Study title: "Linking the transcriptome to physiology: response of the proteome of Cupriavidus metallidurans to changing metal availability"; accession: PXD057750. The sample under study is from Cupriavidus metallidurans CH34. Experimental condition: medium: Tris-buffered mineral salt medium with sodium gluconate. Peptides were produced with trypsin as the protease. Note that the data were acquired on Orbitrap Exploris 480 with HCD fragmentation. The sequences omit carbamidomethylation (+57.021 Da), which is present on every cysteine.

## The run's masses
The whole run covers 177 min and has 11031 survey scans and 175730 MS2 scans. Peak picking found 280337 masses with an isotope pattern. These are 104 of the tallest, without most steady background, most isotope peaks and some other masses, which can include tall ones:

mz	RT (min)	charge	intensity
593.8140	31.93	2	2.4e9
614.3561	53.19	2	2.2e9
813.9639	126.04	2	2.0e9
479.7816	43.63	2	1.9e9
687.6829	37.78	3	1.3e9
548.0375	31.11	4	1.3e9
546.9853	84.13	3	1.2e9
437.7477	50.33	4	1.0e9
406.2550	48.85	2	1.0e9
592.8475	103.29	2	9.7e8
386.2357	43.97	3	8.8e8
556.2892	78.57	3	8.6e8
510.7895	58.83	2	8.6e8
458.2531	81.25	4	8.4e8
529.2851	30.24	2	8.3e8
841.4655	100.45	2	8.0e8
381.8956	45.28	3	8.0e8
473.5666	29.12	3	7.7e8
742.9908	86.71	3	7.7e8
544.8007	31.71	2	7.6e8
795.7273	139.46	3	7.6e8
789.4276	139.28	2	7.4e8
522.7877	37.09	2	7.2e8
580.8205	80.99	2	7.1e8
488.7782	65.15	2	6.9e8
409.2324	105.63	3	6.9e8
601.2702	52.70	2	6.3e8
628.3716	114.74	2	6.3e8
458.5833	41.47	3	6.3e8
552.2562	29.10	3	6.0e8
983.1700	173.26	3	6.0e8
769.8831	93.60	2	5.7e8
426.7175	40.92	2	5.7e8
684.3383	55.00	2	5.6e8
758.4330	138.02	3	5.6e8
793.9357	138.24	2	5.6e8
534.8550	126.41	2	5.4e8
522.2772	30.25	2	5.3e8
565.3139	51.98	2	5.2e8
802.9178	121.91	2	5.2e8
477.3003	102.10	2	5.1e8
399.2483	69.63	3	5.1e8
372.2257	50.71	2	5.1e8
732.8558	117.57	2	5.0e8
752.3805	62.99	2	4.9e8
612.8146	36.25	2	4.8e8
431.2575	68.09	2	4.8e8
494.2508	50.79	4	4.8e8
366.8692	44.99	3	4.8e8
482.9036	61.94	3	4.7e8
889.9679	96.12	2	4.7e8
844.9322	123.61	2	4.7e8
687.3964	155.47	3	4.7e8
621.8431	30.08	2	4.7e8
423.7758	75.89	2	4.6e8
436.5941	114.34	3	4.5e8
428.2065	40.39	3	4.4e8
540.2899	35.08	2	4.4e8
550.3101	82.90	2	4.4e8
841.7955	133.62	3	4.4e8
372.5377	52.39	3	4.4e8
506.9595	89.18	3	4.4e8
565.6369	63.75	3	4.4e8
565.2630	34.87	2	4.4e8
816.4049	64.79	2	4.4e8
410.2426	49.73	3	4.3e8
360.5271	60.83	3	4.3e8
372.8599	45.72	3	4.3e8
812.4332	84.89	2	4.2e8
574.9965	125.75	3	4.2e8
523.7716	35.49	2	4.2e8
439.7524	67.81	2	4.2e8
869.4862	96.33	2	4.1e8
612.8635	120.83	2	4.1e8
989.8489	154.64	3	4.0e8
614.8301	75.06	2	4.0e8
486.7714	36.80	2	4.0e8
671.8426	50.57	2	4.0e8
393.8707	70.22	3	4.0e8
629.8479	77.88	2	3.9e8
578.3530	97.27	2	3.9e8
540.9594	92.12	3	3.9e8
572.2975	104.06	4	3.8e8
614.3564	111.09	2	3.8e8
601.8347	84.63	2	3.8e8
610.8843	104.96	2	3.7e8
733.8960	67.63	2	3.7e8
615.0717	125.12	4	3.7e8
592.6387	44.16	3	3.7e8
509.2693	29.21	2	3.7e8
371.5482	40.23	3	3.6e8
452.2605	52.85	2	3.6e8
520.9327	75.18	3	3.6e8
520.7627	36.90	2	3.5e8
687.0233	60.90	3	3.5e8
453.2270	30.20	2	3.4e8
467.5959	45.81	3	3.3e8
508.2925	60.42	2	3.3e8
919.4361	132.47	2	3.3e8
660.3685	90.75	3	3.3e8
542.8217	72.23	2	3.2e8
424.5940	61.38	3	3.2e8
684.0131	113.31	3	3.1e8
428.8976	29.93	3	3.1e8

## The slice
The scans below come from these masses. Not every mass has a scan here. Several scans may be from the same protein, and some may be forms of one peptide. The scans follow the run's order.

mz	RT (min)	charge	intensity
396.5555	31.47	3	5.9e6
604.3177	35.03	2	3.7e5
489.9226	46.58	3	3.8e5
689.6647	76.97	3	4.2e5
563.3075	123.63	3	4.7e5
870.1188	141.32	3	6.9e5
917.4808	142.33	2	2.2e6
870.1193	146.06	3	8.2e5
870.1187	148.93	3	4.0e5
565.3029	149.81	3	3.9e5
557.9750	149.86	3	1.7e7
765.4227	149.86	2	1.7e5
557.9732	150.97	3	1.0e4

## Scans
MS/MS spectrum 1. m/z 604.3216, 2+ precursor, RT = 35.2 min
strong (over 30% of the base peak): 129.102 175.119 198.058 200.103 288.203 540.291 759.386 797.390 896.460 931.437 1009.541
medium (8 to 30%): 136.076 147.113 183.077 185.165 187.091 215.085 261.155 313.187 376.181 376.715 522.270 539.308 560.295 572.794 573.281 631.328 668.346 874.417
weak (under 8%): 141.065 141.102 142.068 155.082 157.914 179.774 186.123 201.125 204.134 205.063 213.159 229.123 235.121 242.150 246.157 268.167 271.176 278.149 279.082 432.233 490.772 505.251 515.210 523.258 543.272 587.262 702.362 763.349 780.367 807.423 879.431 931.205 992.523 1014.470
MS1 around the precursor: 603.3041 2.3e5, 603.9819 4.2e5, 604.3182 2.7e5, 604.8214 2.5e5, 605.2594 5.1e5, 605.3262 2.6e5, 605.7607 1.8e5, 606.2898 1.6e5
Annotated peaks: none made
Top hit: not identified
A peptide near this m/z would explain some peaks: MM(+15.99)GDGAAQWAR, 2+, precursor 605.26. Ions: y1 175.119, y2 246.157, b2 279.082, y3 432.233, y4 560.295, y5 631.328, y7 759.386, y8 874.417, y9 931.437

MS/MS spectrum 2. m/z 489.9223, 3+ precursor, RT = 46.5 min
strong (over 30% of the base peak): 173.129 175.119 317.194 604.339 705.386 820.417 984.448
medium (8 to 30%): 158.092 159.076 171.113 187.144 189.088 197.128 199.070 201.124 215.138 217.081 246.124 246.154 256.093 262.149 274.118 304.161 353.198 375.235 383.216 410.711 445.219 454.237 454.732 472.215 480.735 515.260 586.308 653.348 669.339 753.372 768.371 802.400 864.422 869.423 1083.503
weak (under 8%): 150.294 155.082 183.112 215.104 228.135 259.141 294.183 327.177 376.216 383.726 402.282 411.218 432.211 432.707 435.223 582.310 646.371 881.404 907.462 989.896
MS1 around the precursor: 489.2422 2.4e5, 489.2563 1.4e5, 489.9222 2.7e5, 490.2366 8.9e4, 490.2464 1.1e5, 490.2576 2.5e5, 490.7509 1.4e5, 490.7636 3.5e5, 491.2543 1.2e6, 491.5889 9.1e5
Annotated peaks:
| m/z | ion |
|---|---|
| 158.092 | y1-NH3 |
| 171.113 | b2 |
| 175.119 | y1 |
| 246.154 | y2 |
| 327.177 | y6++ |
| 383.216 | y3 |
| 582.310 | y5 |
| 653.348 | y6 |
| 768.371 | y7 |
| 869.423 | y8 |
| 984.448 | y9 |
Top hit: GILTVDTDAQAHAR [0.99]
From: 6,7-dimethyl-8-ribityllumazine synthase (ribH, Q1LJV9)

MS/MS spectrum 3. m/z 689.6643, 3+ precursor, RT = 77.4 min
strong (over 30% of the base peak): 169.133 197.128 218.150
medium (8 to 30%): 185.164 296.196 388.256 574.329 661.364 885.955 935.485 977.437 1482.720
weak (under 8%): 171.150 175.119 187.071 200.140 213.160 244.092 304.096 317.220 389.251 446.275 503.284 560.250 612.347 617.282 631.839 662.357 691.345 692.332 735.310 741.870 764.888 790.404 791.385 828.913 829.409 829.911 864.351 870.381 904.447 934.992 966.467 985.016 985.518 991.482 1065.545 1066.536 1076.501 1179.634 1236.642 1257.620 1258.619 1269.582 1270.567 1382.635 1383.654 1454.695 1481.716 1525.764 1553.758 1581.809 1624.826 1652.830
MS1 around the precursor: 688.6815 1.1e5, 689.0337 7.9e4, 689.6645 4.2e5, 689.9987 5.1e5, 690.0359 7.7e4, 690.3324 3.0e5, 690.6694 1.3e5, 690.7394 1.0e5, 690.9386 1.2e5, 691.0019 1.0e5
Annotated peaks:
| m/z | ion |
|---|---|
| 175.119 | y1 |
| 187.071 | b2 |
| 389.251 | y3 |
| 446.275 | y4 |
| 574.329 | y6 |
| 661.364 | y7 |
| 735.310 | b6 |
| 790.404 | y8 |
| 864.351 | b7 |
| 904.447 | y9 |
| 977.437 | b8 |
| 991.482 | y10 |
| 1076.501 | b9 |
Top hit: GETYHFELVSNESGAGITR [0.99]
From: 6,7-dimethyl-8-ribityllumazine synthase (ribH, Q1LJV9)

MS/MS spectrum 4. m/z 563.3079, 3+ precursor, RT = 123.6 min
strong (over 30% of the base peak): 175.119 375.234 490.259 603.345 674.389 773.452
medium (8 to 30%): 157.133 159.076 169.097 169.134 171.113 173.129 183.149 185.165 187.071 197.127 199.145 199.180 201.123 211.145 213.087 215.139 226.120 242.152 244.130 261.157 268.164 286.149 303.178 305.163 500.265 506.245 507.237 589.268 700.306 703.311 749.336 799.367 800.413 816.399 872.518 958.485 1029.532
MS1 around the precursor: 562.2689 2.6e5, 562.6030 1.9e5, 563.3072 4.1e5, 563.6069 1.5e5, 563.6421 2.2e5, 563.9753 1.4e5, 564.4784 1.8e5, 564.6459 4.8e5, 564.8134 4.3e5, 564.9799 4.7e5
Annotated peaks:
| m/z | ion |
|---|---|
| 171.113 | internal AV |
| 173.129 | internal SL-CO |
| 175.119 | y1 |
| 199.145 | internal VV |
| 201.123 | internal SL |
| 242.152 | b3 |
| 375.234 | y3 |
| 490.259 | y4 |
| 589.268 | b6 |
| 603.345 | y5 |
| 674.389 | y6 |
| 703.311 | b7 |
| 773.452 | y7 |
| 799.367 | b8-NH3 |
| 800.413 | y15-NH3++ |
| 816.399 | b8 |
| 872.518 | y8 |
Top hit: AAVEM(+15.99)ANLVVALDSLR [0.99]
From: 6,7-dimethyl-8-ribityllumazine synthase (ribH, Q1LJV9)

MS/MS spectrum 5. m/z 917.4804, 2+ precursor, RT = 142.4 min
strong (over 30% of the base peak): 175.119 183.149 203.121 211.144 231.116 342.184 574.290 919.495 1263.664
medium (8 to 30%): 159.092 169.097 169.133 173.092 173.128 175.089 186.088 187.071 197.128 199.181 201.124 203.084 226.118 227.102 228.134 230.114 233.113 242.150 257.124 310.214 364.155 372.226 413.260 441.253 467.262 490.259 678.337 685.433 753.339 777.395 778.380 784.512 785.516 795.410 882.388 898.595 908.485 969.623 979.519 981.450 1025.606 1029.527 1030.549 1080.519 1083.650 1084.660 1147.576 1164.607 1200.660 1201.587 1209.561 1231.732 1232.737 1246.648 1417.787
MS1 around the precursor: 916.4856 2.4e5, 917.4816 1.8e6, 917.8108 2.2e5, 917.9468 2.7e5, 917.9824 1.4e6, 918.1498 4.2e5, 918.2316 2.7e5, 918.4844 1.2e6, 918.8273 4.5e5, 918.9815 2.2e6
Annotated peaks:
| m/z | ion |
|---|---|
| 175.089 | a2 |
| 175.119 | y1 |
| 203.084 | b2 |
| 685.433 | y7 |
| 784.512 | y8 |
| 785.516 | y8 13C |
| 1083.650 | y11 |
| 1084.660 | y11 13C |
Top hit: MAESGQFDALVALGAVVR [0.90]
From: 6,7-dimethyl-8-ribityllumazine synthase (ribH, Q1LJV9)

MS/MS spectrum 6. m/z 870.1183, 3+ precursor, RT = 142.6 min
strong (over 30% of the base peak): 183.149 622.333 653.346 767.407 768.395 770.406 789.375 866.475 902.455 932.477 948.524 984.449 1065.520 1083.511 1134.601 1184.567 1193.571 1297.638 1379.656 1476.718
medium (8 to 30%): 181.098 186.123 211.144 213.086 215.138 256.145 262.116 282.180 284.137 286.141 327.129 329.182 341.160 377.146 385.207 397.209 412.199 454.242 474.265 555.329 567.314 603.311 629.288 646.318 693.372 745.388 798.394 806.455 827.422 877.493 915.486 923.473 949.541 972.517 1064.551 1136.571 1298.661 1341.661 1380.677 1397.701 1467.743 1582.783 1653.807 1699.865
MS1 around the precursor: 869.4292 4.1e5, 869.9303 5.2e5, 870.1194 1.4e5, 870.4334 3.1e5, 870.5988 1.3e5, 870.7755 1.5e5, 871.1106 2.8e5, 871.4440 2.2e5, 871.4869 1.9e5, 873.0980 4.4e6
Annotated peaks:
| m/z | ion |
|---|---|
| 282.180 | internal PIA |
| 286.141 | internal GLD |
| 377.146 | internal DFN |
| 385.207 | b4 |
| 397.209 | internal PIAN(+0.98) |
| 567.314 | internal PIAN(+0.98)GI |
| 629.288 | b6-NH3 |
| 646.318 | b6 |
| 653.346 | y6 |
| 745.388 | b7 |
| 827.422 | y16++ |
| 923.473 | y18-H2O++ |
| 932.477 | y18++ |
| 984.449 | y9 |
| 1065.520 | y10-H2O |
| 1083.511 | y10 |
| 1184.567 | y11 |
| 1297.638 | y12 |
| 1467.743 | y14 |
| 1582.783 | y15 |
| 1653.807 | y16 |
Top hit: VGLDFNVPIAN(+0.98)GILTVDTDAQAHAR [0.90]
From: 6,7-dimethyl-8-ribityllumazine synthase (ribH, Q1LJV9)

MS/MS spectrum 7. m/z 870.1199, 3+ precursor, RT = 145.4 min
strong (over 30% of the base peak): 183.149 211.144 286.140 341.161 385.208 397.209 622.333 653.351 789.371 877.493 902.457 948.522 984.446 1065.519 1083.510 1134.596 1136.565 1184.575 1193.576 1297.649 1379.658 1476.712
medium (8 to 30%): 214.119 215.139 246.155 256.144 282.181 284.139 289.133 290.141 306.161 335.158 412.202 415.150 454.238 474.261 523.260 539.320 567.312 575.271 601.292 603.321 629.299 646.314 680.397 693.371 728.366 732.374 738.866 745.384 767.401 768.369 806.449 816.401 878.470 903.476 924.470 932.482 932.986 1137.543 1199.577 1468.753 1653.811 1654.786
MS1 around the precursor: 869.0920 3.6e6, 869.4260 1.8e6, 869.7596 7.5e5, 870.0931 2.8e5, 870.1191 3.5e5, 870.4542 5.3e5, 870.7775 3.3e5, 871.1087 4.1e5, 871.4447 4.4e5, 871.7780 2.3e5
Same precursor as scan 6, but 3 min later. Shared peaks include that scan's b7, y6, y9, y10, y11, y12, y16 and y18++.
Annotated peaks:
| m/z | ion |
|---|---|
| 246.155 | y2 |
| 282.181 | internal PIA |
| 286.140 | internal GLD |
| 385.208 | b4 |
| 397.209 | internal PIAN(+0.98) |
| 567.312 | internal PIAN(+0.98)GI |
| 629.299 | b6-NH3 |
| 646.314 | b6 |
| 653.351 | y6 |
| 728.366 | b7-NH3 |
| 745.384 | b7 |
| 768.369 | y7 |
| 932.482 | y18++ |
| 932.986 | y18++ 13C |
| 984.446 | y9 |
| 1065.519 | y10-H2O |
| 1083.510 | y10 |
| 1184.575 | y11 |
| 1297.649 | y12 |
| 1653.811 | y16 |
Top hit: VGLDFNVPIAN(+0.98)GILTVDTDAQAHAR [0.90]
From: 6,7-dimethyl-8-ribityllumazine synthase (ribH, Q1LJV9)

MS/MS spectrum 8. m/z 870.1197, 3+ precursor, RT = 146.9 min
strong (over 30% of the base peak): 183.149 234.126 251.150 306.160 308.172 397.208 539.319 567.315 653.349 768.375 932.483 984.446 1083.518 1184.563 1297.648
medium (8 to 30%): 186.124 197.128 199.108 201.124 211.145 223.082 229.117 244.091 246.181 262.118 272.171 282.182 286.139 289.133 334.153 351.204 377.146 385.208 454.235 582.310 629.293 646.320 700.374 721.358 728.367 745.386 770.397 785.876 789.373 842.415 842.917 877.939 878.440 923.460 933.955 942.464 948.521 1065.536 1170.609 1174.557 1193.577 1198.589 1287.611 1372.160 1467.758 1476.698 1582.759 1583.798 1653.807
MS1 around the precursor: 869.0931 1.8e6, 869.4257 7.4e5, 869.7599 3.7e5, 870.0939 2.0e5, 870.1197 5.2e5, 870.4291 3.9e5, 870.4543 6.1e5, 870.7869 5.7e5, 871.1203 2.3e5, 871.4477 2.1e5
Same precursor as scan 7, but 2 min later. The peaks in common include that scan's y6, y7, y9, y10, y11, y12, y16 and y18++.
Annotated peaks:
| m/z | ion |
|---|---|
| 244.091 | internal AN(+0.98)G |
| 282.182 | internal PIA |
| 286.139 | internal GLD |
| 377.146 | internal DFN |
| 385.208 | b4 |
| 397.208 | internal PIAN(+0.98) |
| 567.315 | internal PIAN(+0.98)GI |
| 582.310 | y5 |
| 629.293 | b6-NH3 |
| 646.320 | b6 |
| 653.349 | y6 |
| 728.367 | b7-NH3 |
| 745.386 | b7 |
| 768.375 | y7 |
| 932.483 | y18++ |
| 984.446 | y9 |
| 1083.518 | y10 |
| 1184.563 | y11 |
| 1297.648 | y12 |
| 1467.758 | y14 |
| 1653.807 | y16 |
Top hit: VGLDFNVPIAN(+0.98)GILTVDTDAQAHAR [0.98]
From: 6,7-dimethyl-8-ribityllumazine synthase (ribH, Q1LJV9)

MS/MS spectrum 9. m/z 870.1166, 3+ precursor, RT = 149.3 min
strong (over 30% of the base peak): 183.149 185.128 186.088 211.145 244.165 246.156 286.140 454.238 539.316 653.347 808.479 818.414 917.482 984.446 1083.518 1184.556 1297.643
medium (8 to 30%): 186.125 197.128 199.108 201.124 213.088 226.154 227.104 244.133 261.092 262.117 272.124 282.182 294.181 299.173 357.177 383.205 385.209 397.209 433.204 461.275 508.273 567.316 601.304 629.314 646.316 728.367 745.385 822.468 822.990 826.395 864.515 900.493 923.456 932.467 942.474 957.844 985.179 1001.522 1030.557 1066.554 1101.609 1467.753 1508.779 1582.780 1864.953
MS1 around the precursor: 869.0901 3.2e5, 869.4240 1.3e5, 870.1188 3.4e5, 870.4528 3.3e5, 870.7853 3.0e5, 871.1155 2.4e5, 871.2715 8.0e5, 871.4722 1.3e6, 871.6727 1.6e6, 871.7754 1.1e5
The same precursor as scan 6, but 7 min later. The peaks in common include scan 6's y6, y9, y10, y11, y12, y14, y15 and y18++.
Annotated peaks:
| m/z | ion |
|---|---|
| 246.156 | y2 |
| 282.182 | internal PIA |
| 286.140 | internal GLD |
| 357.177 | internal IAN(+0.98)G |
| 385.209 | b4 |
| 397.209 | internal PIAN(+0.98) |
| 433.204 | internal GLDF |
| 567.316 | internal PIAN(+0.98)GI |
| 646.316 | b6 |
| 653.347 | y6 |
| 728.367 | b7-NH3 |
| 745.385 | b7 |
| 818.414 | y16-H2O++ |
| 932.467 | y18++ |
| 984.446 | y9 |
| 1083.518 | y10 |
| 1184.556 | y11 |
| 1297.643 | y12 |
| 1467.753 | y14 |
| 1508.779 | b15-NH3 |
| 1582.780 | y15 |
Top hit: VGLDFNVPIAN(+0.98)GILTVDTDAQAHAR [0.90]
From: 6,7-dimethyl-8-ribityllumazine synthase (ribH, Q1LJV9)

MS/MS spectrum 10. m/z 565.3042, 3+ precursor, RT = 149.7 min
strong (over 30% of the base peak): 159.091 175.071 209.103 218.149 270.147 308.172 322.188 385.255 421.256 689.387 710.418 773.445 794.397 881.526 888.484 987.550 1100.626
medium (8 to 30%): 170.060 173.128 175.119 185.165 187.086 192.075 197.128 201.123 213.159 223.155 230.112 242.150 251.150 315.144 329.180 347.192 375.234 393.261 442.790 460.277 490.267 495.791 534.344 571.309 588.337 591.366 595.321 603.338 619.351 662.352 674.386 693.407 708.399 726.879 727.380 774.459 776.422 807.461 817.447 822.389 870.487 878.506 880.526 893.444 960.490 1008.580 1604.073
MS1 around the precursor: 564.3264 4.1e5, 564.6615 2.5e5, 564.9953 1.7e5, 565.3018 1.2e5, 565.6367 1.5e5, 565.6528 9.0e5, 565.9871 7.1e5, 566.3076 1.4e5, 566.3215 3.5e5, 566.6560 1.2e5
Against scan 4, this peptide measures about 5.99 Da heavier. The peaks in common include scan 4's b3, y1, y3, y4, y5, y6 and y7. Shifted by that mass: scan 4's b8 to 822.389.
Annotated peaks:
| m/z | ion |
|---|---|
| 175.119 | y1 |
| 242.150 | b3 |
| 329.180 | y6-NH3++ |
| 375.234 | y3 |
| 490.267 | y4 |
| 603.338 | y5 |
| 674.386 | y6 |
| 726.879 | y13++ |
| 727.380 | y13++ 13C |
| 773.445 | y7 |
| 776.422 | y14++ |
| 822.389 | b8 |
Top hit: AAVEMANLVVALDSLR and a sodium ion in place of a proton (+21.982 Da), position not fixed by the fragments [0.90]
From: 6,7-dimethyl-8-ribityllumazine synthase (ribH, Q1LJV9)

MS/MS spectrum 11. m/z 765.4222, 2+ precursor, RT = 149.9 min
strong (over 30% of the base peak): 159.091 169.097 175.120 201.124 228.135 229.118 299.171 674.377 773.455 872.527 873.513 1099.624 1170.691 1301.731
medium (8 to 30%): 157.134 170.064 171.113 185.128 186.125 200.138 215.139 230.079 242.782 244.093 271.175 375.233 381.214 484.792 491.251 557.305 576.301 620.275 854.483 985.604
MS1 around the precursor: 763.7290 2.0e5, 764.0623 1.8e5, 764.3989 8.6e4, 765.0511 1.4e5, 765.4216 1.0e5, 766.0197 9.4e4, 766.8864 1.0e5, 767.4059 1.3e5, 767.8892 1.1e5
Relative to scan 4, the neutral mass is about 158.07 Da lighter. Shared peaks include scan 4's y1, y3, y6, y7 and y8.
Annotated peaks:
| m/z | ion |
|---|---|
| 157.134 | internal AL-CO |
| 171.113 | internal VA |
| 175.120 | y1 |
| 185.128 | internal AL |
| 200.138 | internal NL-CO |
| 201.124 | a2 |
| 228.135 | internal NL |
| 229.118 | b2 |
| 271.175 | y2-NH3 |
| 299.171 | internal ANL |
| 375.233 | y3 |
| 484.792 | y9-NH3++ |
| 674.377 | y6 |
| 773.455 | y7 |
| 872.527 | y8 |
| 985.604 | y9 |
| 1170.691 | y11 |
| 1301.731 | y12 |
Top hit: VEMANLVVALDSLR [0.99]
From: 6,7-dimethyl-8-ribityllumazine synthase (ribH, Q1LJV9)

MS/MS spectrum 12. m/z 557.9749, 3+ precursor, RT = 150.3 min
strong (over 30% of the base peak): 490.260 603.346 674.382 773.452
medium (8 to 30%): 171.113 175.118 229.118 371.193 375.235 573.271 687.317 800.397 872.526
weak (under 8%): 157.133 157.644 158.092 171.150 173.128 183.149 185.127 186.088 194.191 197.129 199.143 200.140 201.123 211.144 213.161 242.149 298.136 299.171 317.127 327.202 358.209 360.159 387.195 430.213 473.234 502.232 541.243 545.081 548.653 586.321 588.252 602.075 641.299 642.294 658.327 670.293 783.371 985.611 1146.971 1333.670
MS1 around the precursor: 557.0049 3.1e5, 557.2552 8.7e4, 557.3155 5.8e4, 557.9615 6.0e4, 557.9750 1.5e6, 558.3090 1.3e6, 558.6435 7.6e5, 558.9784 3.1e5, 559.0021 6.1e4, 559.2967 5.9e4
Relative to scan 4, the neutral mass is about 16.00 Da lighter. Recurring here: that scan's b3, y1, y3, y4, y5, y6, y7 and y8. Shifted by that mass: that scan's b6 to 573.271, b7 to 687.317, b8 to 800.397.
Annotated peaks:
| m/z | ion |
|---|---|
| 157.133 | internal AL-CO |
| 158.092 | y1-NH3 |
| 171.113 | internal AV |
| 171.150 | internal VV-CO |
| 173.128 | internal SL-CO |
| 175.118 | y1 |
| 185.127 | internal AL |
| 186.088 | internal AN |
| 199.143 | internal VV |
| 201.123 | internal SL |
| 213.161 | internal LV |
| 229.118 | internal VE |
| 242.149 | b3 |
| 299.171 | internal ANL |
| 317.127 | internal MAN |
| 327.202 | internal NLV |
| 358.209 | y3-NH3 |
| 360.159 | internal VEM |
| 371.193 | b4 |
| 375.235 | y3 |
| 430.213 | internal MANL |
| 473.234 | y4-NH3 |
| 490.260 | y4 |
| 502.232 | b5 |
| 573.271 | b6 |
| 586.321 | y5-NH3 |
| 603.346 | y5 |
| 670.293 | b7-NH3 |
| 674.382 | y6 |
| 687.317 | b7 |
| 773.452 | y7 |
| 783.371 | b8-NH3 |
| 800.397 | b8 |
| 872.526 | y8 |
| 985.611 | y9 |
Top hit: AAVEMANLVVALDSLR [0.99]
From: 6,7-dimethyl-8-ribityllumazine synthase (ribH, Q1LJV9)

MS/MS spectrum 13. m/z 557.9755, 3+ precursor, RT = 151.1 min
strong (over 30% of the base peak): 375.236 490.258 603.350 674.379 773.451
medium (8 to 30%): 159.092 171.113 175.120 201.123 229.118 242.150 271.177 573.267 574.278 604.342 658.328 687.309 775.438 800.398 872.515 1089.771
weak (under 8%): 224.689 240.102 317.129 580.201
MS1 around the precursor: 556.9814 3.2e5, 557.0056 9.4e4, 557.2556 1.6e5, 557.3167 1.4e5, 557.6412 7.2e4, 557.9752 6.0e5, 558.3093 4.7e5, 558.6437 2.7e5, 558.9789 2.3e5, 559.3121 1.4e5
Same precursor as scan 12. Shared peaks include scan 12's b8, y1, y3, y4, y5, y6, y7 and y8.
Annotated peaks:
| m/z | ion |
|---|---|
| 171.113 | internal AV |
| 175.120 | y1 |
| 201.123 | internal SL |
| 229.118 | internal VE |
| 242.150 | b3 |
| 271.177 | y2-NH3 |
| 317.129 | internal MAN |
| 375.236 | y3 |
| 490.258 | y4 |
| 573.267 | b6 |
| 603.350 | y5 |
| 674.379 | y6 |
| 687.309 | b7 |
| 773.451 | y7 |
| 800.398 | b8 |
| 872.515 | y8 |
Top hit: AAVEMANLVVALDSLR [0.99]
From: 6,7-dimethyl-8-ribityllumazine synthase (ribH, Q1LJV9)

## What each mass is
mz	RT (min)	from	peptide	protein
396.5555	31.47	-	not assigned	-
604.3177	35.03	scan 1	not assigned	-
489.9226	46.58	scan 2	GILTVDTDAQAHAR	ribH
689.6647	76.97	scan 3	GETYHFELVSNESGAGITR	ribH
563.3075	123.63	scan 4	AAVEM(+15.99)ANLVVALDSLR	ribH
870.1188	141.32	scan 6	VGLDFNVPIAN(+0.98)GILTVDTDAQAHAR	ribH
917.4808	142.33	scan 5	MAESGQFDALVALGAVVR	ribH
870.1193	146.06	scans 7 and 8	VGLDFNVPIAN(+0.98)GILTVDTDAQAHAR	ribH
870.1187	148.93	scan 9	VGLDFNVPIAN(+0.98)GILTVDTDAQAHAR	ribH
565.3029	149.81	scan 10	AAVEMANLVVALDSLR + a sodium ion in place of a proton (+21.982 Da) (site open)	ribH
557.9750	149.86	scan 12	AAVEMANLVVALDSLR	ribH
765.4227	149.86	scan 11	VEMANLVVALDSLR	ribH
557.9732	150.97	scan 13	AAVEMANLVVALDSLR	ribH

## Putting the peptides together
- Scans 2, 3, 4, 5, 6, 7, 8, 9, 10, 11, 12 and 13: 6 peptides of 6,7-dimethyl-8-ribityllumazine synthase (ribH, Q1LJV9). These scans cover residues 68-129 and 140-155 of its 169 residues.